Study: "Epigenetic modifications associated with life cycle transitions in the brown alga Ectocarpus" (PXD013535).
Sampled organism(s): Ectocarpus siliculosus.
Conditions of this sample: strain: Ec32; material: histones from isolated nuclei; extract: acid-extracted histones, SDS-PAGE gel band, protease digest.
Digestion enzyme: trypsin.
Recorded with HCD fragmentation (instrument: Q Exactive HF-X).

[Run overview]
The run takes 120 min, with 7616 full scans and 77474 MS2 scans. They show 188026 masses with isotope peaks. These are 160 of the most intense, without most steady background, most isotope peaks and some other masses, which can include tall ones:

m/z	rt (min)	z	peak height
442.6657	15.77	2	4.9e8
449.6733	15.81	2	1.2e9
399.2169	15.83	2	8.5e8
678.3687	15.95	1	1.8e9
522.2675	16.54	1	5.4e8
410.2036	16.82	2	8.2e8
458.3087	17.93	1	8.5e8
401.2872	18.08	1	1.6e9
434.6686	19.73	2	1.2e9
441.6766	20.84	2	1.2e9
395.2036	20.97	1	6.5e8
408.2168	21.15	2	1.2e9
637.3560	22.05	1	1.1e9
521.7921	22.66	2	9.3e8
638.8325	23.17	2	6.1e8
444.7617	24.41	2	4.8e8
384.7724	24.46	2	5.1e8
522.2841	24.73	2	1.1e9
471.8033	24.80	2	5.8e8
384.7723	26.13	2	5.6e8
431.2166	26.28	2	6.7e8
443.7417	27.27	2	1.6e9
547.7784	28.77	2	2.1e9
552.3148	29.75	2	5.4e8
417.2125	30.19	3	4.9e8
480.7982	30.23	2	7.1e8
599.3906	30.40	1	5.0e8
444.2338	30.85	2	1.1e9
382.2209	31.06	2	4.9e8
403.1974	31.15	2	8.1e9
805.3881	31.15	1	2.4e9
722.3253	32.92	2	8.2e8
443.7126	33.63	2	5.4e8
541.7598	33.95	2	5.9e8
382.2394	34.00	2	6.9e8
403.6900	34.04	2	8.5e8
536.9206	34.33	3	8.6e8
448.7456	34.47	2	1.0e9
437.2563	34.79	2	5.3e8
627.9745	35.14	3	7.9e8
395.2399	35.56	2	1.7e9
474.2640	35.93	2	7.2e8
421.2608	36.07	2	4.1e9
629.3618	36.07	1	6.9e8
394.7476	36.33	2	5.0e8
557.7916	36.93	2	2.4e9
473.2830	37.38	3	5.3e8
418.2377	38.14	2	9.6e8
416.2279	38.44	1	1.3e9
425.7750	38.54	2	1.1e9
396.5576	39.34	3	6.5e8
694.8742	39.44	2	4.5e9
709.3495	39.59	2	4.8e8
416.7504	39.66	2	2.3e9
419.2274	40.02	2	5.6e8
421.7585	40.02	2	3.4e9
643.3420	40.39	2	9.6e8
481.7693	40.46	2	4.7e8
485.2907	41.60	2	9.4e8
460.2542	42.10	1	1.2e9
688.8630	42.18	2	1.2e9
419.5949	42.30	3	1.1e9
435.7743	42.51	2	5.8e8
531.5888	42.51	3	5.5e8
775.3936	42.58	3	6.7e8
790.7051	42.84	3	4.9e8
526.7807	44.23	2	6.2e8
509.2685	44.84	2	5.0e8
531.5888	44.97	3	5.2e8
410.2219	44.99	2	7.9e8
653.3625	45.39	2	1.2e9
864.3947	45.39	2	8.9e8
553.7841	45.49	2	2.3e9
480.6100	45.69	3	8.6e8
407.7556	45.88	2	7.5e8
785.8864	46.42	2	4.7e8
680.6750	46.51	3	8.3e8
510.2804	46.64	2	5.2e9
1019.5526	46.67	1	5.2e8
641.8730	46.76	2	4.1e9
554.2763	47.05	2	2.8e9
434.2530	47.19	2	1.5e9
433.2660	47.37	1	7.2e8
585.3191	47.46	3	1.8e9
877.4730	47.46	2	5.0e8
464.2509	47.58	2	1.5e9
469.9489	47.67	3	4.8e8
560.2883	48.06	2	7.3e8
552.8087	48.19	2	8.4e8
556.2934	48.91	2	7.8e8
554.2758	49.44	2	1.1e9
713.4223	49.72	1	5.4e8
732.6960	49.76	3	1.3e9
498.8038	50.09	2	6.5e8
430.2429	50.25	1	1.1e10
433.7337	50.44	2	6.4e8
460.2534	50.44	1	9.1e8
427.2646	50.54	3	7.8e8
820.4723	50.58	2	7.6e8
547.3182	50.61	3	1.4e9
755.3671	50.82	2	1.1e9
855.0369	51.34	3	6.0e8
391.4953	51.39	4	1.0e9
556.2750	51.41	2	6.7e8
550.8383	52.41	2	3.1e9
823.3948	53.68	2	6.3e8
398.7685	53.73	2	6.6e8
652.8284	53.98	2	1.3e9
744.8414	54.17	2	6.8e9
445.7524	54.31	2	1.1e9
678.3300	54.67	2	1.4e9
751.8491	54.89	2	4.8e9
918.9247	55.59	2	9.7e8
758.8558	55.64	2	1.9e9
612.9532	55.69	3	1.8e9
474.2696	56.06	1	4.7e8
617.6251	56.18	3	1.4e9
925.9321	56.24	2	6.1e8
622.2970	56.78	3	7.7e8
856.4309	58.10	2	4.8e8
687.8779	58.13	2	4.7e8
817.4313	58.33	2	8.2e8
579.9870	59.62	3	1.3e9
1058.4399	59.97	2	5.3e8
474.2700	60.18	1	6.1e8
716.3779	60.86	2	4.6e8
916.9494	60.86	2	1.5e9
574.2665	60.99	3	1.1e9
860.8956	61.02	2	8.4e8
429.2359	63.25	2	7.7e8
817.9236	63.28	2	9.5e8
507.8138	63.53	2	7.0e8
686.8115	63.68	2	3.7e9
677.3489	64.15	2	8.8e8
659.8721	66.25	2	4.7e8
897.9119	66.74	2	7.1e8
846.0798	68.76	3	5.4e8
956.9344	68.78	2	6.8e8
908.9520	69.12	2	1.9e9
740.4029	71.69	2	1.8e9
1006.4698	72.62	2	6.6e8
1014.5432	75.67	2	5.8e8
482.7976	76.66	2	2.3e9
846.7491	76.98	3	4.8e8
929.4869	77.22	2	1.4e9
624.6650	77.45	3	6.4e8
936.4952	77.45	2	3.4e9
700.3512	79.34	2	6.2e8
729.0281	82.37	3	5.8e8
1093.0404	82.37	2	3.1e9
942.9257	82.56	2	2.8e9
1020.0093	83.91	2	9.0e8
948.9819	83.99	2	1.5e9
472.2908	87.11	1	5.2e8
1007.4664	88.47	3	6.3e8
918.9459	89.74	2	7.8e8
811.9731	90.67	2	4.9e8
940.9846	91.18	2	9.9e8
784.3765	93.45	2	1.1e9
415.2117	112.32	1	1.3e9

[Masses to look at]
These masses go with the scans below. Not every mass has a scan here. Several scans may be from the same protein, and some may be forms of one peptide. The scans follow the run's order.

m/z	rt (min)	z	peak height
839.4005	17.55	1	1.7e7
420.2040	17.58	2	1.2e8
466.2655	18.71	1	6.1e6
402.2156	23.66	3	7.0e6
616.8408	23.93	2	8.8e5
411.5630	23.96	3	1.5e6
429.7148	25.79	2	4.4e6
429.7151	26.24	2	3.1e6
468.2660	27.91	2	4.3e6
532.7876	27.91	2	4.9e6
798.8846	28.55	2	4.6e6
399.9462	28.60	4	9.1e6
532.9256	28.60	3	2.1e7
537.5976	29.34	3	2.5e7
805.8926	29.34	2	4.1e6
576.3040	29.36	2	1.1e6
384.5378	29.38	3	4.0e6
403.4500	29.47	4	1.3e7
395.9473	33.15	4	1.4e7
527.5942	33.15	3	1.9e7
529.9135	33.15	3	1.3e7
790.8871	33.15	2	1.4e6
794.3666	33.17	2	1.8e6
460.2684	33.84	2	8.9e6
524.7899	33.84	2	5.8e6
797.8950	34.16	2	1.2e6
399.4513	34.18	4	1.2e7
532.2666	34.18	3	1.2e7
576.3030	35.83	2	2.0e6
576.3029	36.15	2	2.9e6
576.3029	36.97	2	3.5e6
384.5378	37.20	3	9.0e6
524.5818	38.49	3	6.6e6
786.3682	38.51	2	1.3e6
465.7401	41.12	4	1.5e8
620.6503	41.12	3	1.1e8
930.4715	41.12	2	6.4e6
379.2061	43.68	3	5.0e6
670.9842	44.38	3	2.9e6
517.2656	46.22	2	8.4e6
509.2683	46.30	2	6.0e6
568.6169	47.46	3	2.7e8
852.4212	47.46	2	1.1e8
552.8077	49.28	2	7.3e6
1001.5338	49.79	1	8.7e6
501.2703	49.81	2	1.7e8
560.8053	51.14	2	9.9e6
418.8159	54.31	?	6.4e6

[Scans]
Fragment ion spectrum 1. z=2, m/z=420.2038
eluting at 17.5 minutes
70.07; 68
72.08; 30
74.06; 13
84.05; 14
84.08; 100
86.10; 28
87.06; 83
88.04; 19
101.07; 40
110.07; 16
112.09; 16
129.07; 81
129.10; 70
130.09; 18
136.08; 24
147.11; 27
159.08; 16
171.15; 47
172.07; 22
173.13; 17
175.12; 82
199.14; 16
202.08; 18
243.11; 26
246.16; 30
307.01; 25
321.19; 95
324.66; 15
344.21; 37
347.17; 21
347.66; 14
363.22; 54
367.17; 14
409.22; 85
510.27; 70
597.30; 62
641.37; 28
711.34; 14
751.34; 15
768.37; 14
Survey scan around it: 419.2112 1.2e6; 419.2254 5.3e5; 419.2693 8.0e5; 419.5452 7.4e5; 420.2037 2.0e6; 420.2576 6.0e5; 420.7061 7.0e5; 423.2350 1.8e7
Marked peaks:
  74.06 imm. T
  87.06 imm. N
  101.07 a2+
  112.09 imm. R-NH3
  129.07 b2+
  136.08 imm. Y
  175.12 y1+
  243.11 b3+
  246.16 y2+
  347.17 y6-H2O++
  347.66 y6-NH3++
  409.22 y3+
  510.27 y4+
  597.30 y5+
  711.34 y6+
  751.34 y7-NH3+
  768.37 y7+
Top hit: AGNSTYAR, firm
Protein: Ribulose bisphosphate carboxylase large chain (rbcL, D1J7D6)

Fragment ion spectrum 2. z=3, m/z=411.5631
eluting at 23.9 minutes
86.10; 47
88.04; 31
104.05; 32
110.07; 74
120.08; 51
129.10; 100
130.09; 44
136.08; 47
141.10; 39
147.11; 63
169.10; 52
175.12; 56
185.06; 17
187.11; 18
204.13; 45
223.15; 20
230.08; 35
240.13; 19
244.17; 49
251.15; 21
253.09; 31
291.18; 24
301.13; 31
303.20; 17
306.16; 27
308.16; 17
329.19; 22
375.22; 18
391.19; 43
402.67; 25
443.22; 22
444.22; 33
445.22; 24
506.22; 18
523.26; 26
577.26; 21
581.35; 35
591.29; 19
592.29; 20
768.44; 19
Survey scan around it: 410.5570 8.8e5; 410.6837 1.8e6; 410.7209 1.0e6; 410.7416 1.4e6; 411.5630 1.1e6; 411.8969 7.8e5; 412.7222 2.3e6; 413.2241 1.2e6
Marked peaks:
  86.10 imm. L/I
  88.04 imm. D
  110.07 imm. H
  129.10 y1-H2O+
  130.09 y1-NH3+
  147.11 y1+
  187.11 a2+
  204.13 y2+
  303.20 y3+
  768.44 y8+
Top hit: VDHIHAGTVVGK, good
Protein: Ribulose bisphosphate carboxylase large chain (rbcL, D1J7D6)

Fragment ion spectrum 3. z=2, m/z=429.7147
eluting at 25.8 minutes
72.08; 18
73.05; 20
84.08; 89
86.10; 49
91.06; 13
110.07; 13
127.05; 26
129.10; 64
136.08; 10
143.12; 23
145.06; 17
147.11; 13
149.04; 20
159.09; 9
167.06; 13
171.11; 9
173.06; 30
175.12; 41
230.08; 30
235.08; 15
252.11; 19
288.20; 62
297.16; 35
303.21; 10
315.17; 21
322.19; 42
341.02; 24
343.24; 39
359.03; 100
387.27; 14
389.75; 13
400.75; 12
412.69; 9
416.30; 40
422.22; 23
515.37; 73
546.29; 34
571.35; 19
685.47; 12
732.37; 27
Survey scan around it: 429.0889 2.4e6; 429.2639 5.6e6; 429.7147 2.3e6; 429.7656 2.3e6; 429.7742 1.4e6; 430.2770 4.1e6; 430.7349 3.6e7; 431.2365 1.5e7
Marked peaks:
  86.10 imm. L/I
  110.07 imm. H
  175.12 y1+
  235.08 b2-NH3+
  252.11 b2+
  322.19 y2+
  422.22 b4+
Top hit: NHGIN(deam)FR, good
Protein: Ribulose bisphosphate carboxylase large chain (rbcL, D1J7D6)

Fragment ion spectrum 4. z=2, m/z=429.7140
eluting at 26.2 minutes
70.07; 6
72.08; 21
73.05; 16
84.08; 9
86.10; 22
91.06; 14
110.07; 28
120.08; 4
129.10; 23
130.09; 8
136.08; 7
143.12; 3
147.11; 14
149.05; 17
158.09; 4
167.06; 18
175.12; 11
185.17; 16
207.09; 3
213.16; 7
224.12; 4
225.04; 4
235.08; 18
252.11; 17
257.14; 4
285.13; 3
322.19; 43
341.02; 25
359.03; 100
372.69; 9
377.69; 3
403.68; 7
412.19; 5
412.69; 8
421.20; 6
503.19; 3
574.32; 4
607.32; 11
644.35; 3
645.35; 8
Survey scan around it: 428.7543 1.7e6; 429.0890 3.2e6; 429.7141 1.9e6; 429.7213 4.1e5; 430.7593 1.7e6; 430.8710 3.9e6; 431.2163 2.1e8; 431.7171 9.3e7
Same precursor as scan 3 and at about the same time. Recurring here: scan 3's b2+, y1+ and y2+.
Marked peaks:
  86.10 imm. L/I
  110.07 imm. H
  120.08 imm. F
  158.09 y1-NH3+
  175.12 y1+
  224.12 a2+
  235.08 b2-NH3+
  252.11 b2+
  322.19 y2+
  372.69 y6++
  421.20 precursor-NH3++
  607.32 y5+
Top hit: NHGIN(deam)FR, firm
Protein: Ribulose bisphosphate carboxylase large chain (rbcL, D1J7D6)

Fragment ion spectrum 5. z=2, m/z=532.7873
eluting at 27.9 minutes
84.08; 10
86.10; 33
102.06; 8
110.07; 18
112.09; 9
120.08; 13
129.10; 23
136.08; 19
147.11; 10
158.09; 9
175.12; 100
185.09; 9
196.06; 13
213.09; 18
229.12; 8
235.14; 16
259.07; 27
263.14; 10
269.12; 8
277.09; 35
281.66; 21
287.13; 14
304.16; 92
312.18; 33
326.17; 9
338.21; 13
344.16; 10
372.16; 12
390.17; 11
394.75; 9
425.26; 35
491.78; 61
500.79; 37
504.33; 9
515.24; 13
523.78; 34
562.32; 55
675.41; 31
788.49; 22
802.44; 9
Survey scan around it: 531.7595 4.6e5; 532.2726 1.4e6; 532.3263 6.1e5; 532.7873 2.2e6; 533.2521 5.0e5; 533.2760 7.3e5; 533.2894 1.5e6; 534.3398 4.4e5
Marked peaks:
  86.10 imm. L/I
  102.06 a1+
  110.07 imm. H
  112.09 imm. R-NH3
  158.09 y1-NH3+
  175.12 y1+
  213.09 b2-CH4SO+
  259.07 b2-H2O+
  277.09 b2+
  281.66 y4++
  312.18 y2+
  326.17 b3-CH4SO+
  338.21 y5++
  372.16 b3-H2O+
  390.17 b3+
  394.75 y6++
  425.26 y3+
  500.79 precursor-CH4SO++
  523.78 precursor-H2O++
  562.32 y4+
  675.41 y5+
  788.49 y6+
Top hit: EM(ox)ILHLHR, firm
Protein: Ribulose bisphosphate carboxylase large chain (rbcL, D1J7D6)

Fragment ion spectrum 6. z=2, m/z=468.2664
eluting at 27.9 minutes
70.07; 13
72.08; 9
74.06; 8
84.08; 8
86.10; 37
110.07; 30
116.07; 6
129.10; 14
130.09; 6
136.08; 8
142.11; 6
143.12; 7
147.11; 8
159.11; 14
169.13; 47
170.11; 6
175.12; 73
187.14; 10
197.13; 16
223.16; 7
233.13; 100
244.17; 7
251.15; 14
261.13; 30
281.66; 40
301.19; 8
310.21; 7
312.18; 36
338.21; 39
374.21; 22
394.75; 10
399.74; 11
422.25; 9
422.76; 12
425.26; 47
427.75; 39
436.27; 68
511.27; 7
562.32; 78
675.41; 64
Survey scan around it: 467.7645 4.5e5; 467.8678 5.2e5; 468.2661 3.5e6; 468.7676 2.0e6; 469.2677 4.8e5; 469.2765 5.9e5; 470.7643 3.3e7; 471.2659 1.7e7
Against scan 5, this peptide measures about 129.04 Da lighter. The two peak together, so the shorter may have broken off the longer in the ion source. Recurring here: scan 5's y1+, y2+, y3+, y4+, y4++, y5+, y5++ and y6++. Moved by the same mass: that scan's b3+ to 261.13 (b2+ here).
Marked peaks:
  86.10 imm. L/I
  110.07 imm. H
  175.12 y1+
  197.13 b2-CH4SO+
  223.16 internal-LH-CO
  233.13 a2+
  251.15 internal-LH
  261.13 b2+
  281.66 y4++
  310.21 b3-CH4SO+
  312.18 y2+
  338.21 y5++
  374.21 b3+
  394.75 y6++
  425.26 y3+
  436.27 precursor-CH4SO++
  511.27 b4+
  562.32 y4+
  675.41 y5+
Top hit: M(ox)ILHLHR, firm
Protein: Ribulose bisphosphate carboxylase large chain (rbcL, D1J7D6)

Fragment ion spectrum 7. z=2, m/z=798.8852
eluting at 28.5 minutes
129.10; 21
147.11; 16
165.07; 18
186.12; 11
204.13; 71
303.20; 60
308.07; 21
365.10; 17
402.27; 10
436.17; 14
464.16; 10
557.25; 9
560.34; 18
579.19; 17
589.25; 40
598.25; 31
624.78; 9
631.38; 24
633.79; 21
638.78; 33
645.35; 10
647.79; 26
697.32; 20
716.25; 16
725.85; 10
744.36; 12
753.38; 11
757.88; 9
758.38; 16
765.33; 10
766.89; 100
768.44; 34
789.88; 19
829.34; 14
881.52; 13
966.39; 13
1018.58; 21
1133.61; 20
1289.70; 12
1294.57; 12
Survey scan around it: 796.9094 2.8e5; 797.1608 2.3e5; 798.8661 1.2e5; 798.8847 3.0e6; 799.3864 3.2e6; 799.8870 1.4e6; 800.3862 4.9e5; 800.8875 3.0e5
Against scan 2, the neutral mass is about 364.09 Da heavier. The peaks in common include that scan's y1+, y2+, y3+ and y8+.
Marked peaks:
  129.10 y1-H2O+
  147.11 y1+
  186.12 y2-H2O+
  204.13 y2+
  303.20 y3+
  308.07 b2+
  365.10 b3+
  402.27 y4+
  436.17 a4+
  464.16 b4+
  560.34 y6+
  579.19 b5+
  589.25 b11-H2O++
  598.25 b11++
  631.38 y7+
  638.78 b12-H2O++
  645.35 y13++
  647.79 b12++
  697.32 b13++
  716.25 b6+
  765.33 b7-CH4SO+
  766.89 precursor-CH4SO++
  768.44 y8+
  789.88 precursor-H2O++
  829.34 b7+
  881.52 y9+
  966.39 b8+
  1018.58 y10+
  1133.61 y11+
  1289.70 y13+
  1294.57 b12+
Top hit: M(ox)C(cam)GVDHIHAGTVVGK, firm
Protein: Ribulose bisphosphate carboxylase large chain (rbcL, D1J7D6)

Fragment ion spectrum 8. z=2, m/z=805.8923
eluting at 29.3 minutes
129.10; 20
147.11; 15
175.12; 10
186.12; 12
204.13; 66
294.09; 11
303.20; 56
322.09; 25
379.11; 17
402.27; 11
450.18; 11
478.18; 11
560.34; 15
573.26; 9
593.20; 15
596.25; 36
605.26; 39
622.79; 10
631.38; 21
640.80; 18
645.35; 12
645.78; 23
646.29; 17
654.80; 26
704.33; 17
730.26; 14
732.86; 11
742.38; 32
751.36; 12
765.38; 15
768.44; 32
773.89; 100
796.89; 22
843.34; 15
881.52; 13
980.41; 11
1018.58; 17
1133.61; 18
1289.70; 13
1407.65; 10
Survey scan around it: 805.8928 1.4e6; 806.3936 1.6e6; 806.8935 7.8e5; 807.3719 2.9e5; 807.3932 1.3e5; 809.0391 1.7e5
Against scan 7, the neutral mass is about 14.01 Da heavier. Shared peaks include that scan's y6+, y7+, y8+, y9+, y10+, y11+, y13+ and y13++. Moved by the same mass: scan 7's b2+ to 322.09, b3+ to 379.11, b4+ to 478.18, b5+ to 593.20, b7+ to 843.34.
Marked peaks:
  129.10 y1-H2O+
  147.11 y1+
  186.12 y2-H2O+
  204.13 y2+
  294.09 a2+
  303.20 y3+
  322.09 b2+
  379.11 b3+
  402.27 y4+
  450.18 a4+
  478.18 b4+
  560.34 y6+
  593.20 b5+
  596.25 b11-H2O++
  605.26 b11++
  631.38 y7+
  645.35 y13++
  654.80 b12++
  704.33 b13++
  768.44 y8+
  773.89 precursor-CH4SO++
  796.89 precursor-H2O++
  843.34 b7+
  881.52 y9+
  980.41 b8+
  1018.58 y10+
  1133.61 y11+
  1289.70 y13+
  1407.65 b13+
Top hit: M(ox)C(pam)GVDHIHAGTVVGK, good
Protein: Ribulose bisphosphate carboxylase large chain (rbcL, D1J7D6)

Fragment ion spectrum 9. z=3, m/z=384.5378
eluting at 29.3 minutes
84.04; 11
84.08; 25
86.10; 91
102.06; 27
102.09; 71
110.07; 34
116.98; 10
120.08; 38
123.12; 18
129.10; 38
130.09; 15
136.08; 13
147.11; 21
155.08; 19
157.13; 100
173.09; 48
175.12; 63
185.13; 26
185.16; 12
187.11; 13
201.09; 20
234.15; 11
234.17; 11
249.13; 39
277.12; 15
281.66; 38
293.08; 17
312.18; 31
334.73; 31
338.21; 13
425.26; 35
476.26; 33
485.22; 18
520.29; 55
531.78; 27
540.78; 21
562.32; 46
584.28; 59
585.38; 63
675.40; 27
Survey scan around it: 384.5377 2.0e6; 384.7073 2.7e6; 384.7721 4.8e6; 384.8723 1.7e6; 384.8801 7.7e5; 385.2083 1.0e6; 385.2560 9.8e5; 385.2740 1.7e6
Against scan 5, the neutral mass is about 87.03 Da heavier. Shared peaks include scan 5's y1+, y2+, y3+, y4+, y4++, y5+ and y5++.
Marked peaks:
  84.04 imm. E-H2O
  86.10 imm. L/I
  102.06 imm. E
  110.07 imm. H
  173.09 a2+
  175.12 y1+
  201.09 b2+
  249.13 internal-M(diox)I-CO
  277.12 internal-M(diox)I
  281.66 y4++
  293.08 internal-EM(diox)
  312.18 y2+
  338.21 y5++
  425.26 y3+
  476.26 y7++
  531.78 y8-H2O++
  540.78 y8++
  562.32 y4+
  675.40 y5+
Top hit: AEM(diox)ILHLHR, good
Protein: Ribulose bisphosphate carboxylase large chain (rbcL, D1J7D6)

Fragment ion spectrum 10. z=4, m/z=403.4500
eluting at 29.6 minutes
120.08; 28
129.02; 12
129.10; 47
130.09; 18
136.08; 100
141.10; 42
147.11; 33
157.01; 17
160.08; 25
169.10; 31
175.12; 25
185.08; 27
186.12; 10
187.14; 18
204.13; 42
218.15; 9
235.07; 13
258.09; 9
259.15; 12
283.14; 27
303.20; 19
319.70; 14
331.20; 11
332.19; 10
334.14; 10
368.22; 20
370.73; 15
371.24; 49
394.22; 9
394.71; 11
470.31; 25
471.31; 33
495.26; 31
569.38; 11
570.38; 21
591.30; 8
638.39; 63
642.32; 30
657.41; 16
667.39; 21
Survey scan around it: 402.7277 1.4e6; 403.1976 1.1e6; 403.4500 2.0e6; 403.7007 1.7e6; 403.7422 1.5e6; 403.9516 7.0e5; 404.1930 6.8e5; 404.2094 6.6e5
Marked peaks:
  129.10 y1-H2O+
  130.09 y1-NH3+
  147.11 y1+
  186.12 y2-H2O+
  204.13 y2+
  303.20 y3+
Top hit: M(ox)C(pam)GVDHIHAGTVVGK, speculative; MC(pam)GVDHIH(ox)AGTVVGK, speculative; MC(pam)GVDH(ox)IHAGTVVGK, speculative
Positional isomers that this scan does not fully resolve.
Protein: Ribulose bisphosphate carboxylase large chain (rbcL, D1J7D6), if the peptide is right

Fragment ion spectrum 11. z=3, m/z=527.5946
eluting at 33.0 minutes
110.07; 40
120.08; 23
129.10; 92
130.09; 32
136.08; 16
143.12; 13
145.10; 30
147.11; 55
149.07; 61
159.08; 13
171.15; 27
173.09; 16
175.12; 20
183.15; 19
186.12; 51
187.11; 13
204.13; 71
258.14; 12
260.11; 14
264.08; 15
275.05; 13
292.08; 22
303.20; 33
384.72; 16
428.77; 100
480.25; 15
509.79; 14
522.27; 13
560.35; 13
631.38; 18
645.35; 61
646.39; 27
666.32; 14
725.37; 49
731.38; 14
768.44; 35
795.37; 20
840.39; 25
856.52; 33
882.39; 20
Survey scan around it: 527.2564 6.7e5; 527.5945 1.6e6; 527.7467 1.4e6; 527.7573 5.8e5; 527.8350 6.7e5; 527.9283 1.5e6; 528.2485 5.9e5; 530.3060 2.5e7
Compared with scan 7, this peptide measures about 15.99 Da lighter. Recurring here: that scan's y1+, y2+, y3+, y7+, y8+ and y13++. Shifted by that mass: that scan's b2+ to 292.08.
Marked peaks:
  110.07 imm. H
  129.10 y1-H2O+
  130.09 y1-NH3+
  147.11 y1+
  186.12 y2-H2O+
  187.11 y2-NH3+
  204.13 y2+
  258.14 internal-GTV
  264.08 a2+
  292.08 b2+
  303.20 y3+
  384.72 y8++
  509.79 y10++
  631.38 y7+
  645.35 y13++
  725.37 y14++
  768.44 y8+
Top hit: MC(cam)GVDHIHAGTVVGK, firm
Protein: Ribulose bisphosphate carboxylase large chain (rbcL, D1J7D6)

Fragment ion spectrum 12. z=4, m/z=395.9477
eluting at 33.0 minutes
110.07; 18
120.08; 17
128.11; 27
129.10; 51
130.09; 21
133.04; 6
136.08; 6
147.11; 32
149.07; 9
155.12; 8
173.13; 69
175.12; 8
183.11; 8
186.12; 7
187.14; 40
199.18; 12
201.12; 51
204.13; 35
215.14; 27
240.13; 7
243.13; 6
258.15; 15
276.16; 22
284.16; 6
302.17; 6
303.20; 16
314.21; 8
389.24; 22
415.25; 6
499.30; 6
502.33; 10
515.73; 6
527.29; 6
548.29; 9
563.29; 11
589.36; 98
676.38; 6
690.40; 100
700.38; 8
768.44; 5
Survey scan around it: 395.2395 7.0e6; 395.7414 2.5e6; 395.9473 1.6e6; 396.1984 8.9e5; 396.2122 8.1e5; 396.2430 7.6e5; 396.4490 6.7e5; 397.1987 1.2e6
Same neutral mass as scan 11, in a different charge state and at about the same time. Recurring here: that scan's y1+, y2+, y3+ and y8+.
Marked peaks:
  110.07 imm. H
  129.10 y1-H2O+
  130.09 y1-NH3+
  133.04 imm. C(cam)
  147.11 y1+
  186.12 y2-H2O+
  204.13 y2+
  303.20 y3+
  768.44 y8+
Top hit: MC(cam)GVDHIHAGTVVGK, good
Protein: Ribulose bisphosphate carboxylase large chain (rbcL, D1J7D6)

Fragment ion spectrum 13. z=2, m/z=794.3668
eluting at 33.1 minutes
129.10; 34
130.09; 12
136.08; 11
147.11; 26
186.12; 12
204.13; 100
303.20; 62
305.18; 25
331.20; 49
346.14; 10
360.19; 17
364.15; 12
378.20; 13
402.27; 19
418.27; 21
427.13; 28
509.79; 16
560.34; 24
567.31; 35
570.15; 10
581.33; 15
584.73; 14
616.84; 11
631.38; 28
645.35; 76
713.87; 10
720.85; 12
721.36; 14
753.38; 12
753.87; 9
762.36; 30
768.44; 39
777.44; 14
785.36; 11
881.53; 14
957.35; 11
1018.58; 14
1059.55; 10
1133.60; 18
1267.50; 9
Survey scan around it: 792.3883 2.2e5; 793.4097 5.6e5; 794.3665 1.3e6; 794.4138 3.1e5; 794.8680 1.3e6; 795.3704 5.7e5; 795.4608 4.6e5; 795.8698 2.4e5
Compared with scan 7, the neutral mass is about 9.04 Da lighter. Recurring here: that scan's y4+, y6+, y7+, y8+, y9+, y10+, y11+ and y13++. Shifted by that mass: that scan's b5+ to 570.15, b8+ to 957.35.
Marked peaks:
  129.10 y1-H2O+
  130.09 y1-NH3+
  147.11 y1+
  186.12 y2-H2O+
  204.13 y2+
  303.20 y3+
  402.27 y4+
  509.79 y10++
  560.34 y6+
  567.31 y11++
  570.15 b5+
  584.73 b11-H2O++
  616.84 y12++
  631.38 y7+
  645.35 y13++
  720.85 y14++
  721.36 y14++ isotope
  762.36 precursor-CH4SO++
  768.44 y8+
  785.36 precursor-H2O++
  881.53 y9+
  957.35 b8+
  1018.58 y10+
  1133.60 y11+
Top hit: M(ox)C(triox)GVDHIHAGTVVGK, good
Protein: Ribulose bisphosphate carboxylase large chain (rbcL, D1J7D6)

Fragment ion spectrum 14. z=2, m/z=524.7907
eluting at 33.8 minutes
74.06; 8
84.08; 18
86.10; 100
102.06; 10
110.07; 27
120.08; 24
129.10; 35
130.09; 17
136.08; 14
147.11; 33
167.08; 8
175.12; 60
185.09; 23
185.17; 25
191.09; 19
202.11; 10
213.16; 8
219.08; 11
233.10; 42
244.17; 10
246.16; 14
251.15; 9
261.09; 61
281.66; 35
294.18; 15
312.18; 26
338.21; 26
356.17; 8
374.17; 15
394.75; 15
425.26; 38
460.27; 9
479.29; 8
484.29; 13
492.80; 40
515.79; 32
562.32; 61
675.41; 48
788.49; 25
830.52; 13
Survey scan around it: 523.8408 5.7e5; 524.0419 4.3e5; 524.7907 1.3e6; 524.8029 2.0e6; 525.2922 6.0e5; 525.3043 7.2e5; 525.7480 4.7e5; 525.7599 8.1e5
Relative to scan 5, this peptide measures about 15.99 Da lighter. The peaks in common include scan 5's y2+, y3+, y4+, y4++, y5+, y5++, y6+ and y6++. Moved by the same mass: that scan's b2+ to 261.09, b3+ to 374.17.
Marked peaks:
  86.10 imm. L/I
  102.06 a1+
  110.07 imm. H
  175.12 y1+
  233.10 a2+
  251.15 internal-LH
  261.09 b2+
  281.66 y4++
  312.18 y2+
  338.21 y5++
  356.17 b3-H2O+
  374.17 b3+
  394.75 y6++
  425.26 y3+
  460.27 y7++
  515.79 precursor-H2O++
  562.32 y4+
  675.41 y5+
  788.49 y6+
Top hit: EMILHLHR, firm
Protein: Ribulose bisphosphate carboxylase large chain (rbcL, D1J7D6)

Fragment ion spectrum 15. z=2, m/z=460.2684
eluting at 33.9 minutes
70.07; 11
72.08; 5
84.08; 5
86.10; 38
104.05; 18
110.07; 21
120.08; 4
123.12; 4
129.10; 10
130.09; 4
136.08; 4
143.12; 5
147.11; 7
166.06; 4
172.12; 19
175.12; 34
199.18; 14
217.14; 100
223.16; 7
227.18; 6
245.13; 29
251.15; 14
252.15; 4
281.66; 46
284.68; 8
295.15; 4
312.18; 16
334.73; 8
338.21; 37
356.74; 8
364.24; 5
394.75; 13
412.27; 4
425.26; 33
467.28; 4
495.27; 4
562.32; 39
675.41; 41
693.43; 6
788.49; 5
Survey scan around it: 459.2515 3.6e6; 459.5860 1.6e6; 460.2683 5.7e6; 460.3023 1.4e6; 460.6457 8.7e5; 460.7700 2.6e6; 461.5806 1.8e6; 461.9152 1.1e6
Compared with scan 6, this peptide measures about 16.00 Da lighter. The peaks in common include scan 6's y1+, y2+, y3+, y4+, y4++, y5+, y5++ and y6++. Shifted by that mass: that scan's b2+ to 245.13, b4+ to 495.27.
Marked peaks:
  86.10 imm. L/I
  104.05 imm. M
  110.07 imm. H
  175.12 y1+
  199.18 internal-IL-CO
  217.14 a2+
  223.16 internal-LH-CO
  227.18 internal-IL
  245.13 b2+
  251.15 internal-LH
  281.66 y4++
  295.15 y2-NH3+
  312.18 y2+
  338.21 y5++
  364.24 internal-ILH
  394.75 y6++
  425.26 y3+
  467.28 a4+
  495.27 b4+
  562.32 y4+
  675.41 y5+
  788.49 y6+
Top hit: MILHLHR, firm
Protein: Ribulose bisphosphate carboxylase large chain (rbcL, D1J7D6)

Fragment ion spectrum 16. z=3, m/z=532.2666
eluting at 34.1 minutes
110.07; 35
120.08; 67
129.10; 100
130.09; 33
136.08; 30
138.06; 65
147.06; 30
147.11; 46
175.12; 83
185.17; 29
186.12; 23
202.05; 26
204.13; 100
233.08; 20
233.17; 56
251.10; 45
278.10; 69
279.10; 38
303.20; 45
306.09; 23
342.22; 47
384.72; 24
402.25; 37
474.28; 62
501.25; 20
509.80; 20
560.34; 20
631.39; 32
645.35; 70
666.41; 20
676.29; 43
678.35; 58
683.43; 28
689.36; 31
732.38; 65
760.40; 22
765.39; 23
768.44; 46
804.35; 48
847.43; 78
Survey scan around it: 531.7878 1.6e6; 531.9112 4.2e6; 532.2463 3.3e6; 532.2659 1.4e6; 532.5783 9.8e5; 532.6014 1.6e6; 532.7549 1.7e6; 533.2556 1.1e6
Compared with scan 11, the neutral mass is about 14.02 Da heavier. The peaks in common include that scan's y1+, y2+, y3+, y8+, y8++, y10++ and y13++. Moved by the same mass, divided by the ion's charge: scan 11's b2+ to 306.09, y14++ to 732.38.
Marked peaks:
  110.07 imm. H
  129.10 y1-H2O+
  130.09 y1-NH3+
  147.11 y1+
  186.12 y2-H2O+
  204.13 y2+
  278.10 a2+
  303.20 y3+
  306.09 b2+
  384.72 y8++
  509.80 y10++
  560.34 y6+
  645.35 y13++
  732.38 y14++
  768.44 y8+
Top hit: MC(pam)GVDHIHAGTVVGK, good
Protein: Ribulose bisphosphate carboxylase large chain (rbcL, D1J7D6)

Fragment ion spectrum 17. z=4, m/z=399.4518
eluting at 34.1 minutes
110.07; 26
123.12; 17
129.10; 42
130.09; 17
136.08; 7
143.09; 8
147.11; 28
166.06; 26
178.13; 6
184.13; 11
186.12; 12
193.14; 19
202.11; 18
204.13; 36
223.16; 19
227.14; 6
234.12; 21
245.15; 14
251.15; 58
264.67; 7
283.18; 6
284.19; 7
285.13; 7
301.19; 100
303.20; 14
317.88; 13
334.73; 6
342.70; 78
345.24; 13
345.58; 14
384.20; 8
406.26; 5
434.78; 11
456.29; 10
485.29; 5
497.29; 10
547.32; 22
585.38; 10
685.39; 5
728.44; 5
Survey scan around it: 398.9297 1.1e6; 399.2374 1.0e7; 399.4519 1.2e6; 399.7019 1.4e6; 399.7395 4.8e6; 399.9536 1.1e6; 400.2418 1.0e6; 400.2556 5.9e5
Marked peaks:
  110.07 imm. H
  129.10 y1-H2O+
  130.09 y1-NH3+
  147.11 y1+
  186.12 y2-H2O+
  204.13 y2+
  303.20 y3+
Top hit: MC(pam)GVDHIHAGTVVGK, speculative
Protein: Ribulose bisphosphate carboxylase large chain (rbcL, D1J7D6), if the peptide is right

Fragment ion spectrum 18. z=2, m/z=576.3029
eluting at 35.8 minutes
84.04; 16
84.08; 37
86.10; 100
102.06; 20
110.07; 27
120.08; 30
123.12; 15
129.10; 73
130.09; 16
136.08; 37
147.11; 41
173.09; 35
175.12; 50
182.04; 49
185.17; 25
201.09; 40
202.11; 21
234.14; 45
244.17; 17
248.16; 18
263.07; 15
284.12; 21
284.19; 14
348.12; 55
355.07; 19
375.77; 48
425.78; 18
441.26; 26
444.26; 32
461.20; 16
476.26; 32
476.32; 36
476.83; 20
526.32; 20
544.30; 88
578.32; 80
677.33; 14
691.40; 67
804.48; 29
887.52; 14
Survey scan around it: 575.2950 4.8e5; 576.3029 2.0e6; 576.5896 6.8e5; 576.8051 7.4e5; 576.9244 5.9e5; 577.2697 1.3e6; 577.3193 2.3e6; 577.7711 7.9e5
Same neutral mass as scan 9, in a different charge state, but 6 min later. A modification may sit on another residue here, which would move the fragments between the two sites. The peaks in common include that scan's b2+, y1+ and y7++.
Marked peaks:
  84.04 imm. E-H2O
  86.10 imm. L/I
  102.06 imm. E
  110.07 imm. H
  173.09 a2+
  175.12 y1+
  201.09 b2+
  284.12 b3-CH4SO+
  348.12 b3+
  441.26 y3+
  444.26 y7-CH4SO++
  461.20 b4+
  476.26 y7++
  544.30 precursor-CH4SO++
  578.32 y4+
  691.40 y5+
  804.48 y6+
  887.52 y7-CH4SO+
Top hit: AEM(ox)ILHLH(ox)R, fair
Protein: Ribulose bisphosphate carboxylase large chain (rbcL, D1J7D6), if the peptide is right

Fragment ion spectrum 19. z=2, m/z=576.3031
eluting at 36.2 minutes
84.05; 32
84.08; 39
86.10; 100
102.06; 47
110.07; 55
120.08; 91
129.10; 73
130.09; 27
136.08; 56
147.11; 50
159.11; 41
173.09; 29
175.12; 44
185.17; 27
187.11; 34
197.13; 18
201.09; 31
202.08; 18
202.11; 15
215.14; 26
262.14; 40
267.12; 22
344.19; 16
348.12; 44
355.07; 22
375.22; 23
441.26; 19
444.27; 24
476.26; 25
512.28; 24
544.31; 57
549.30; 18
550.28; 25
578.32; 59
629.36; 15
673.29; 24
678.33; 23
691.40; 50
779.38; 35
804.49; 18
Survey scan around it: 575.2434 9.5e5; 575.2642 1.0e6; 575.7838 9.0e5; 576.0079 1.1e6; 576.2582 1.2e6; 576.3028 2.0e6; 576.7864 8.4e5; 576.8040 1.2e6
The same neutral mass as scan 9, at another charge, but 7 min later. A modification may sit on another residue here, which would move the fragments between the two sites. Shared peaks include that scan's b2+, y1+ and y7++.
Marked peaks:
  84.05 imm. E-H2O
  86.10 imm. L/I
  102.06 imm. E
  110.07 imm. H
  173.09 a2+
  175.12 y1+
  201.09 b2+
  348.12 b3+
  441.26 y3+
  444.27 y7-CH4SO++
  476.26 y7++
  544.31 precursor-CH4SO++
  578.32 y4+
  691.40 y5+
  804.49 y6+
Top hit: AEM(ox)ILHLH(ox)R, fair
Protein: Ribulose bisphosphate carboxylase large chain (rbcL, D1J7D6), if the peptide is right

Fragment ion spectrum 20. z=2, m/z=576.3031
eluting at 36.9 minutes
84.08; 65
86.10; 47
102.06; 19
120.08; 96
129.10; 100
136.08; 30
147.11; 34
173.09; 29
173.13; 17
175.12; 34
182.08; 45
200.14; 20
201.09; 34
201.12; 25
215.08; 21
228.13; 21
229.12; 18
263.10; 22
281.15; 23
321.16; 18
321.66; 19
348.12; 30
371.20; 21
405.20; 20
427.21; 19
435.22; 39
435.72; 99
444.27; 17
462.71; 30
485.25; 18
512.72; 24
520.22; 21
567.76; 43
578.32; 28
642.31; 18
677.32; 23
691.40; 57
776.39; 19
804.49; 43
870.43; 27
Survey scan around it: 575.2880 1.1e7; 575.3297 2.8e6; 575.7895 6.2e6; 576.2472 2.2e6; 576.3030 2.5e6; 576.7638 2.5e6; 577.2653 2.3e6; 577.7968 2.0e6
Marked peaks:
  86.10 imm. L/I
  102.06 imm. E
  173.09 a2+
  175.12 y1+
  201.09 b2+
  281.15 y4-NH3++
  348.12 b3+
  578.32 y4+
  691.40 y5+
  804.49 y6+
Top hit: AEM(ox)ILH(ox)LHR, speculative; AEM(ox)ILHLH(ox)R, speculative
Positional isomers that this scan does not fully resolve.
Protein: Ribulose bisphosphate carboxylase large chain (rbcL, D1J7D6), if the peptide is right

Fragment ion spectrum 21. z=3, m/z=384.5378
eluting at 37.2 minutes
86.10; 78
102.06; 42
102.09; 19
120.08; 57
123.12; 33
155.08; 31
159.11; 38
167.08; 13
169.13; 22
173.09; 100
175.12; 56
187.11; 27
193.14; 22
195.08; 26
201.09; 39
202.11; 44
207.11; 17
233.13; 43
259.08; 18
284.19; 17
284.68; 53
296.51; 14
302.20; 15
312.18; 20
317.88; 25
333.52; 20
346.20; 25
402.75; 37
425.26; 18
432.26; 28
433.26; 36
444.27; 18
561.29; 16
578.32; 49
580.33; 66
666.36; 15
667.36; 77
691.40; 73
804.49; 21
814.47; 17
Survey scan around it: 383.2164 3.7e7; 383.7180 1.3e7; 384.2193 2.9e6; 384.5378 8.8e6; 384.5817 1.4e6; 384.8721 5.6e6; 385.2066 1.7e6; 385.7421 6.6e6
Against scan 5, the neutral mass is about 87.03 Da heavier. The peaks in common include that scan's y1+, y2+ and y3+.
Marked peaks:
  86.10 imm. L/I
  102.06 imm. E
  173.09 a2+
  175.12 y1+
  201.09 b2+
  312.18 y2+
  346.20 y5++
  402.75 y6++
  425.26 y3+
  561.29 y4-NH3+
  578.32 y4+
  691.40 y5+
  804.49 y6+
Top hit: AEM(ox)ILH(ox)LHR, good
Protein: Ribulose bisphosphate carboxylase large chain (rbcL, D1J7D6)

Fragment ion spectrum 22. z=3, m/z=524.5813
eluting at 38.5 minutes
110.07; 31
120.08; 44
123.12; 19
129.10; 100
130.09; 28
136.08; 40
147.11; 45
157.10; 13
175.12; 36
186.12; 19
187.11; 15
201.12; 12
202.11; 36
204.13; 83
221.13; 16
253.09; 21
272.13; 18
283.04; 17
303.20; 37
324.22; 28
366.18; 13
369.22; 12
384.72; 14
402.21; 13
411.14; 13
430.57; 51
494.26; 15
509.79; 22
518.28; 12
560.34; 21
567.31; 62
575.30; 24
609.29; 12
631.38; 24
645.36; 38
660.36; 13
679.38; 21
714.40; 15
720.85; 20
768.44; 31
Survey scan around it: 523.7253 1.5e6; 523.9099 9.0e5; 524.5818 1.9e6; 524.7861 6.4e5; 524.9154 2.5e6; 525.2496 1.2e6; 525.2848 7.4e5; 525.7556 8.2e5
Against scan 12, this peptide measures about 9.04 Da lighter. Shared peaks include scan 12's y1+, y2+, y3+ and y8+.
Marked peaks:
  110.07 imm. H
  129.10 y1-H2O+
  130.09 y1-NH3+
  147.11 y1+
  157.10 internal-GV
  186.12 y2-H2O+
  187.11 y2-NH3+
  201.12 internal-TV
  204.13 y2+
  253.09 internal-DH
  272.13 internal-GVD
  283.04 b2+
  303.20 y3+
  366.18 internal-DHI
  384.72 y8++
  430.57 y13+++
  509.79 y10++
  560.34 y6+
  567.31 y11++
  631.38 y7+
  645.36 y13++
  720.85 y14++
  768.44 y8+
Top hit: MC(triox)GVDHIHAGTVVGK, good
Protein: Ribulose bisphosphate carboxylase large chain (rbcL, D1J7D6)

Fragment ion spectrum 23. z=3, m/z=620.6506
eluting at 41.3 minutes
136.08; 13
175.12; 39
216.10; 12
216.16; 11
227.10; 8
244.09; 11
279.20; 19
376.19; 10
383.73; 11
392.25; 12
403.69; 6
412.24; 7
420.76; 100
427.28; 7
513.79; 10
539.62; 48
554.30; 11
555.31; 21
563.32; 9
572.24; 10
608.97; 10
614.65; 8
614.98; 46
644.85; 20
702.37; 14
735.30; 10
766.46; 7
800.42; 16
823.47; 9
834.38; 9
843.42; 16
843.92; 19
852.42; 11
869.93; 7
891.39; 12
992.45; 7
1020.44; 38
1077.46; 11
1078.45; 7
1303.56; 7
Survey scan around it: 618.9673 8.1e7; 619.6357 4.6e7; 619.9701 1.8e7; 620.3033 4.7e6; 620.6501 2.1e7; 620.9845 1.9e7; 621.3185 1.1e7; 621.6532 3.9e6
Marked peaks:
  136.08 imm. Y
  175.12 y1+
  216.10 a2+
  227.10 internal-PE
  244.09 b2+
  279.20 y4++
  383.73 y6-NH3++
  392.25 y6++
  412.24 y7-NH3++
  420.76 y7++
  427.28 y3-NH3+
  513.79 y9++
  539.62 y14+++
  563.32 y10++
  572.24 b5+
  614.65 precursor-H2O+++
  614.98 precursor-NH3+++
  644.85 y11++
  702.37 y12++
  735.30 b6+
  766.46 y6-NH3+
  800.42 y14-NH3++
  823.47 y7-NH3+
  834.38 b7+
  843.42 b15++
  843.92 b15++ isotope
  891.39 b8+
  992.45 a9+
  1020.44 b9+
  1077.46 b10+
  1303.56 b12+
Top hit: NEGRDYVGEGPEILRR, firm
Protein: Ribulose bisphosphate carboxylase large chain (rbcL, D1J7D6)

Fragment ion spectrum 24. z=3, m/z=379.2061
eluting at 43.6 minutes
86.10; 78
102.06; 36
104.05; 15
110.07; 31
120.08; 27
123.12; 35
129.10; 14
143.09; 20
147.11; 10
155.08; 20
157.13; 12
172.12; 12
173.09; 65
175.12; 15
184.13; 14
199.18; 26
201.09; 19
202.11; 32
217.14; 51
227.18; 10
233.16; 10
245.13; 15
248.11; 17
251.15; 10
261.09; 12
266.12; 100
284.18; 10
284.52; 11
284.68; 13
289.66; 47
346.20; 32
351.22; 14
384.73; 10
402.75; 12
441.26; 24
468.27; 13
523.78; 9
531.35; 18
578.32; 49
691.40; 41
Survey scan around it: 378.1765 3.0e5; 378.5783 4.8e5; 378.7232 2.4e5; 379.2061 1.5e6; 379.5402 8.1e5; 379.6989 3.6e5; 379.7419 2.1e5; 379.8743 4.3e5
Compared with scan 21, this peptide measures about 16.00 Da lighter. The peaks in common include that scan's b2+, y1+, y4+, y5+, y5++ and y6++.
Marked peaks:
  86.10 imm. L/I
  102.06 imm. E
  104.05 imm. M
  110.07 imm. H
  173.09 a2+
  175.12 y1+
  199.18 internal-IL-CO
  201.09 b2+
  227.18 internal-IL
  251.15 internal-LH
  261.09 internal-EM
  289.66 y4++
  346.20 y5++
  402.75 y6++
  441.26 y3+
  468.27 y7++
  523.78 y8-H2O++
  578.32 y4+
  691.40 y5+
Top hit: AEMILHLH(ox)R, fair
Protein: Ribulose bisphosphate carboxylase large chain (rbcL, D1J7D6), if the peptide is right

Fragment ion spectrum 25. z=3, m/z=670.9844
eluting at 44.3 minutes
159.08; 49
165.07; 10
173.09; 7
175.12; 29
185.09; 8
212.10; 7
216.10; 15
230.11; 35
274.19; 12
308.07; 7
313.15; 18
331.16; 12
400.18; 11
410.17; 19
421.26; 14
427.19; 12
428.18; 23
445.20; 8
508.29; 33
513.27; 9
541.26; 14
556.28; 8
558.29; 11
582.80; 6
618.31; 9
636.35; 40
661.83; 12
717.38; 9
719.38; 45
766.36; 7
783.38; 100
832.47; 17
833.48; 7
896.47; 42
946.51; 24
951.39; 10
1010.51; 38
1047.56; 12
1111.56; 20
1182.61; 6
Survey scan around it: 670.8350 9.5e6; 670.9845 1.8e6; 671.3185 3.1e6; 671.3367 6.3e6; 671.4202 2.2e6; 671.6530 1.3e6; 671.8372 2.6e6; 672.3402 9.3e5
Compared with scan 7, this peptide measures about 414.18 Da heavier. Shared peaks include that scan's b2+. Shifted by that mass: that scan's y2+ to 618.31 (y6+ here), y3+ to 717.38 (y7+ here), y8+ to 1182.61 (y12+ here).
Marked peaks:
  308.07 b2+
  582.80 y12-H2O++
  618.31 y6+
  717.38 y7+
  1182.61 y12+
Top hit: M(ox)C(cam)GVDHIHAGTVVGKLEGD, tentative
Protein: Ribulose bisphosphate carboxylase large chain (rbcL, D1J7D6), if the peptide is right

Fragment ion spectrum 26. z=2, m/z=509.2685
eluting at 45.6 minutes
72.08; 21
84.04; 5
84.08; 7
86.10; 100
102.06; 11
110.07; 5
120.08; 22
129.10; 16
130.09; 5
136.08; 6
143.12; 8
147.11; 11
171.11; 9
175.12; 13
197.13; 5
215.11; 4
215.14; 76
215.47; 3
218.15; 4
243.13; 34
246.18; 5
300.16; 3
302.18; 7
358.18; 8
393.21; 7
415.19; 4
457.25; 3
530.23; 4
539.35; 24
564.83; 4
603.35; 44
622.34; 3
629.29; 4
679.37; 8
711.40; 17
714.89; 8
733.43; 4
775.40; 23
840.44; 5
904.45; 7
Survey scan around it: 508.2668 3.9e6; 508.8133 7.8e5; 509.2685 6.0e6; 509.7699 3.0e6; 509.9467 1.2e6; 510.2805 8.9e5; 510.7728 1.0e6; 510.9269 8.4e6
Marked peaks:
  72.08 imm. V
  84.04 imm. E-H2O
  84.08 imm. K-NH3
  86.10 imm. L/I
  102.06 imm. E
  129.10 y1-H2O+
  130.09 y1-NH3+
  147.11 y1+
  215.14 a2+
  243.13 b2+
  246.18 y2+
  300.16 b3+
  302.18 y5++
  358.18 internal-PLM(ox)
  393.21 y3+
  415.19 b4+
  457.25 internal-PLM(ox)V
  539.35 y5-CH4SO+
  603.35 y5+
  711.40 y7-CH4SO+
  775.40 y7+
  840.44 y8-CH4SO+
  904.45 y8+
Top hit: LEGDPLM(ox)VK, firm
Protein: Ribulose bisphosphate carboxylase large chain (rbcL, D1J7D6)

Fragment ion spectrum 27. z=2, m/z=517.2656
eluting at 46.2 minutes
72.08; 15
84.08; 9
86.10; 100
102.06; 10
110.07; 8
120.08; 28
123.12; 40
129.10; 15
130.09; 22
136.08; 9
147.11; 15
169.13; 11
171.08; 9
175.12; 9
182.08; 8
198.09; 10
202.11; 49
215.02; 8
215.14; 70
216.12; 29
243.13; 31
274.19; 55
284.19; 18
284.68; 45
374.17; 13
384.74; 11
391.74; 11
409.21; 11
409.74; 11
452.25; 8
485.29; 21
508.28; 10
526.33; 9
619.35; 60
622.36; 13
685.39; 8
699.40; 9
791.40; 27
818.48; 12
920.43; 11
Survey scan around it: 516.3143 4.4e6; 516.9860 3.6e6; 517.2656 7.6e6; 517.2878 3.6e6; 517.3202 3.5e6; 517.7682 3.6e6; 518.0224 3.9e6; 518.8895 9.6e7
Against scan 26, this peptide measures about 15.99 Da heavier. Recurring here: scan 26's b2+ and y1+. Moved by the same mass: scan 26's y3+ to 409.21, y5+ to 619.35, y7+ to 791.40, y8+ to 920.43.
Marked peaks:
  72.08 imm. V
  84.08 imm. K-NH3
  86.10 imm. L/I
  102.06 imm. E
  129.10 y1-H2O+
  130.09 y1-NH3+
  147.11 y1+
  215.14 a2+
  243.13 b2+
  374.17 internal-PLM(diox)
  409.21 y3+
  619.35 y5+
  791.40 y7+
  920.43 y8+
Top hit: LEGDPLM(diox)VK, good
Protein: Ribulose bisphosphate carboxylase large chain (rbcL, D1J7D6)

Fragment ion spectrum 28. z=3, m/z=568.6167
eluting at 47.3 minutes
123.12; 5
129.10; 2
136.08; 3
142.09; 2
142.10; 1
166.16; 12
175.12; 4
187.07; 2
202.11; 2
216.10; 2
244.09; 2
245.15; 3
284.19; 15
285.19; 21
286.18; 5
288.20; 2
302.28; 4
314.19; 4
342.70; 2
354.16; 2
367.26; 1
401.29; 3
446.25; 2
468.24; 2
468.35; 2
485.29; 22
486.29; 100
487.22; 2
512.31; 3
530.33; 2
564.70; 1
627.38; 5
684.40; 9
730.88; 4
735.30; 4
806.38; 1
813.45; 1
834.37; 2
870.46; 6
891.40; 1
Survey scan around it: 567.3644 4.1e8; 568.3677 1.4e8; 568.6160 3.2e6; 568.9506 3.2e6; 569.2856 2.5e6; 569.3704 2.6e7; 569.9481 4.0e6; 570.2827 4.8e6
Compared with scan 23, the neutral mass is about 156.10 Da lighter. Recurring here: scan 23's b2+, b6+, b7+, b8+ and y1+. Moved by the same mass, divided by the ion's charge: that scan's y6++ to 314.19 (y5++ here), y7++ to 342.70 (y6++ here).
Marked peaks:
  136.08 imm. Y
  175.12 y1+
  216.10 a2+
  244.09 b2+
  288.20 y2+
  314.19 y5++
  342.70 y6++
  401.29 y3+
  530.33 y4+
  627.38 y5+
  684.40 y6+
  730.88 y13++
  735.30 b6+
  806.38 a7+
  813.45 y7+
  834.37 b7+
  870.46 y8+
  891.40 b8+
Top hit: NEGRDYVGEGPEILR, firm
Protein: Ribulose bisphosphate carboxylase large chain (rbcL, D1J7D6)

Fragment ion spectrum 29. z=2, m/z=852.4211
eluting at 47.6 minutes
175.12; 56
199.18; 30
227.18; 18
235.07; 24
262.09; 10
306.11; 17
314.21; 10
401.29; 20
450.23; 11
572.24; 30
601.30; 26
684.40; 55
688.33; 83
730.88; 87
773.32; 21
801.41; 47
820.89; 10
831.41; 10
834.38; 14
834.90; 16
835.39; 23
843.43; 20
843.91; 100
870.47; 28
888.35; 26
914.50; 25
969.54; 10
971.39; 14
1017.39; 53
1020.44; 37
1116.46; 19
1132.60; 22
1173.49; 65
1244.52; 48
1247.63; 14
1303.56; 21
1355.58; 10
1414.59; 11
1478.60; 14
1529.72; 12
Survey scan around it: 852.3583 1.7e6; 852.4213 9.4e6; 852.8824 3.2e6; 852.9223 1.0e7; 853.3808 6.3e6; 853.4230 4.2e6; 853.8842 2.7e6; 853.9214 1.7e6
Same neutral mass as scan 28, at another charge and at about the same time. Shared peaks include that scan's b7+, y1+, y3+, y6+, y8+ and y13++.
Marked peaks:
  175.12 y1+
  199.18 internal-IL-CO
  227.18 internal-IL
  401.29 y3+
  572.24 b5+
  684.40 y6+
  730.88 y13++
  834.38 b7+
  843.91 precursor-NH3++
  870.47 y8+
  969.54 y9+
  1020.44 b9+
  1132.60 y10+
  1247.63 y11+
  1303.56 b12+
  1529.72 b14+
Top hit: NEGRDYVGEGPEILR, firm
Protein: Ribulose bisphosphate carboxylase large chain (rbcL, D1J7D6)

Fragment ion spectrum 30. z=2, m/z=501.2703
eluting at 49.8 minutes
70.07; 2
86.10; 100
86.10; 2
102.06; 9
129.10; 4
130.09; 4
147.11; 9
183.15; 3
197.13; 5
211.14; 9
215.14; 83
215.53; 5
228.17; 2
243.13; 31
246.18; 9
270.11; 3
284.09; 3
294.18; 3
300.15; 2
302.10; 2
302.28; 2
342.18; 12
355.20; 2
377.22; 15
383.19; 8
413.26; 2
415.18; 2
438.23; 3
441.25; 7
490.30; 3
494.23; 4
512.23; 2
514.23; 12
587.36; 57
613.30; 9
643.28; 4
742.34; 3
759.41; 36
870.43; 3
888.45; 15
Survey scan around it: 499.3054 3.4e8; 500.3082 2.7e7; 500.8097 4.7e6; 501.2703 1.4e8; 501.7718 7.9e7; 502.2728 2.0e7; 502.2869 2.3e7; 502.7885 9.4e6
Relative to scan 26, this peptide measures about 16.00 Da lighter. The peaks in common include scan 26's b2+, b3+, b4+, y1+ and y2+. Shifted by that mass, divided by the ion's charge: that scan's y3+ to 377.22, y5+ to 587.36, y5++ to 294.18, y7+ to 759.41, y8+ to 888.45.
Marked peaks:
  70.07 imm. P
  86.10 imm. L/I
  102.06 imm. E
  129.10 y1-H2O+
  130.09 y1-NH3+
  147.11 y1+
  183.15 internal-PL-CO
  211.14 internal-PL
  215.14 a2+
  228.17 y2-H2O+
  243.13 b2+
  246.18 y2+
  270.11 internal-GDP
  284.09 internal-EGD-H2O
  294.18 y5++
  300.15 b3+
  302.10 internal-EGD
  342.18 internal-PLM
  377.22 y3+
  383.19 internal-GDPL
  415.18 b4+
  441.25 internal-PLMV
  490.30 y4+
  494.23 b5-H2O+
  512.23 b5+
  587.36 y5+
  759.41 y7+
  870.43 y8-H2O+
  888.45 y8+
Top hit: LEGDPLMVK, firm
Protein: Ribulose bisphosphate carboxylase large chain (rbcL, D1J7D6)

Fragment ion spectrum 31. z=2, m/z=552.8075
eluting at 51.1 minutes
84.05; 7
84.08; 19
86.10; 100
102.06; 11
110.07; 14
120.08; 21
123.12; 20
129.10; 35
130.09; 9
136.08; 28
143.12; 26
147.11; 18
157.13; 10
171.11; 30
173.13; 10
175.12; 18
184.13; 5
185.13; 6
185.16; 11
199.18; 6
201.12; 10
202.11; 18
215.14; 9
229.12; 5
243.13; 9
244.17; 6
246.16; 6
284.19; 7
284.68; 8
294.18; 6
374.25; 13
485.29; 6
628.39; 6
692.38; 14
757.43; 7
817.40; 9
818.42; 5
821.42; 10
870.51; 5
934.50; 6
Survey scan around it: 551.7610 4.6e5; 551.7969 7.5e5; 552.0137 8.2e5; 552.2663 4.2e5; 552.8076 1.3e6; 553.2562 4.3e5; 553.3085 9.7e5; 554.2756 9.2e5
Marked peaks:
  84.05 imm. E-H2O
  86.10 imm. L/I
  102.06 imm. E
  143.12 a2+
  171.11 b2+
  175.12 y1+
  246.16 y2+
  692.38 y6+
  757.43 y7-CH4SO+
  821.42 y7+
  870.51 y8-CH4SO+
  934.50 y8+
Top hit: VALESM(ox)VLAR, firm
Protein: Ribulose bisphosphate carboxylase large chain (rbcL, D1J7D6)

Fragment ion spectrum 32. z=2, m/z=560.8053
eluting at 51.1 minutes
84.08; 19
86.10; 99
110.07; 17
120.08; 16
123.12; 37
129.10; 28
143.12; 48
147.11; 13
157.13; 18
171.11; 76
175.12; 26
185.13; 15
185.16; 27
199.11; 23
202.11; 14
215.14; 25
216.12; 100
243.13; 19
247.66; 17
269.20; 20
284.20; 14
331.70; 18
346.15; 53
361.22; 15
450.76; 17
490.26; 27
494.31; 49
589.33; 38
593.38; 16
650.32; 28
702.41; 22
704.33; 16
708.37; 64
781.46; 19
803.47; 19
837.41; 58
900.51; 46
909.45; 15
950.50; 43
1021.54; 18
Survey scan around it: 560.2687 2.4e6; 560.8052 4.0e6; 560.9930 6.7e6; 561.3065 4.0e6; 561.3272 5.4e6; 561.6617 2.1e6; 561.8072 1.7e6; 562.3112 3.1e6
Against scan 31, this peptide measures about 16.00 Da heavier. Recurring here: scan 31's b2+ and y1+. Moved by the same mass: that scan's y6+ to 708.37, y7+ to 837.41, y8+ to 950.50.
Marked peaks:
  86.10 imm. L/I
  143.12 a2+
  171.11 b2+
  175.12 y1+
  284.20 b3+
  708.37 y6+
  837.41 y7+
  950.50 y8+
  1021.54 y9+
Top hit: VALESM(diox)VLAR, good
Protein: Ribulose bisphosphate carboxylase large chain (rbcL, D1J7D6)

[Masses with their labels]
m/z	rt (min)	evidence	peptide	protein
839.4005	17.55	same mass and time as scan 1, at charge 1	AGNSTYAR	rbcL
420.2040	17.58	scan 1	AGNSTYAR	rbcL
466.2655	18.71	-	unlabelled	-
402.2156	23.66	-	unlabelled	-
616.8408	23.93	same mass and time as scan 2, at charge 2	VDHIHAGTVVGK	rbcL
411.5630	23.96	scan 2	VDHIHAGTVVGK	rbcL
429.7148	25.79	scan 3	NHGIN(deam)FR	rbcL
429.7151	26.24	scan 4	NHGIN(deam)FR	rbcL
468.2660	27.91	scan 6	M(ox)ILHLHR	rbcL
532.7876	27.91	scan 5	EM(ox)ILHLHR	rbcL
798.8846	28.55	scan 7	M(ox)C(cam)GVDHIHAGTVVGK	rbcL
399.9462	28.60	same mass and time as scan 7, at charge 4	M(ox)C(cam)GVDHIHAGTVVGK	rbcL
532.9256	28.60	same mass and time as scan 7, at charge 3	M(ox)C(cam)GVDHIHAGTVVGK	rbcL
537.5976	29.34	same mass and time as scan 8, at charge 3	M(ox)C(pam)GVDHIHAGTVVGK	rbcL
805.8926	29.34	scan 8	M(ox)C(pam)GVDHIHAGTVVGK	rbcL
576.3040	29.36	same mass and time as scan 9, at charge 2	AEM(diox)ILHLHR	rbcL
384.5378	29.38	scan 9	AEM(diox)ILHLHR	rbcL
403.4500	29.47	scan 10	M(ox)C(pam)GVDHIHAGTVVGK (only a guess)	rbcL, if the peptide is right
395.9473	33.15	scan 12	MC(cam)GVDHIHAGTVVGK	rbcL
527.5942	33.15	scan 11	MC(cam)GVDHIHAGTVVGK	rbcL
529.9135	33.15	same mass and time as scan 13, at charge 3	M(ox)C(triox)GVDHIHAGTVVGK	rbcL
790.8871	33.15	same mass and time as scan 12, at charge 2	MC(cam)GVDHIHAGTVVGK	rbcL
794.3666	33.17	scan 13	M(ox)C(triox)GVDHIHAGTVVGK	rbcL
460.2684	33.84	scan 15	MILHLHR	rbcL
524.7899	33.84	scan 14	EMILHLHR	rbcL
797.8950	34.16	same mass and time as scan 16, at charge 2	MC(pam)GVDHIHAGTVVGK	rbcL
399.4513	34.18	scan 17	MC(pam)GVDHIHAGTVVGK (only a guess)	rbcL, if the peptide is right
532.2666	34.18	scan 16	MC(pam)GVDHIHAGTVVGK	rbcL
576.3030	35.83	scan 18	AEM(ox)ILHLH(ox)R (uncertain)	rbcL, if the peptide is right
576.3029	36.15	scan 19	AEM(ox)ILHLH(ox)R (uncertain)	rbcL, if the peptide is right
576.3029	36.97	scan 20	AEM(ox)ILH(ox)LHR (only a guess)	rbcL, if the peptide is right
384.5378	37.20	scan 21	AEM(ox)ILH(ox)LHR	rbcL
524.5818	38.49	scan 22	MC(triox)GVDHIHAGTVVGK	rbcL
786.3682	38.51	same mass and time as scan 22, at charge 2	MC(triox)GVDHIHAGTVVGK	rbcL
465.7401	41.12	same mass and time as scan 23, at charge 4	NEGRDYVGEGPEILRR	rbcL
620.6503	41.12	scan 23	NEGRDYVGEGPEILRR	rbcL
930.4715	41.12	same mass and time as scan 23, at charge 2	NEGRDYVGEGPEILRR	rbcL
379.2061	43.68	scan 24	AEMILHLH(ox)R (uncertain)	rbcL, if the peptide is right
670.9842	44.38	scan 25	M(ox)C(cam)GVDHIHAGTVVGKLEGD (uncertain)	rbcL, if the peptide is right
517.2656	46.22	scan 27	LEGDPLM(diox)VK	rbcL
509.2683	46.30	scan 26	LEGDPLM(ox)VK	rbcL
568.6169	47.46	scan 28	NEGRDYVGEGPEILR	rbcL
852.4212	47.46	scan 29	NEGRDYVGEGPEILR	rbcL
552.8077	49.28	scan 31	VALESM(ox)VLAR	rbcL
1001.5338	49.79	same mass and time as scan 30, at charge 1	LEGDPLMVK	rbcL
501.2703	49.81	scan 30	LEGDPLMVK	rbcL
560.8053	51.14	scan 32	VALESM(diox)VLAR	rbcL
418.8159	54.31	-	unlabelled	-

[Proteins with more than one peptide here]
- Scans 1, 2, 3, 4, 5, 6, 7, 8, 9, 11, 12, 13, 14, 15, 16, 21, 22, 23, 26, 27, 28, 29, 30, 31 and 32: 11 peptides of Ribulose bisphosphate carboxylase large chain (rbcL, D1J7D6). These scans cover residues 290-306, 309-315, 323-346 and 425-450 of its 488 residues. Scans 10, 17, 18, 19, 20, 24 and 25 may belong here too.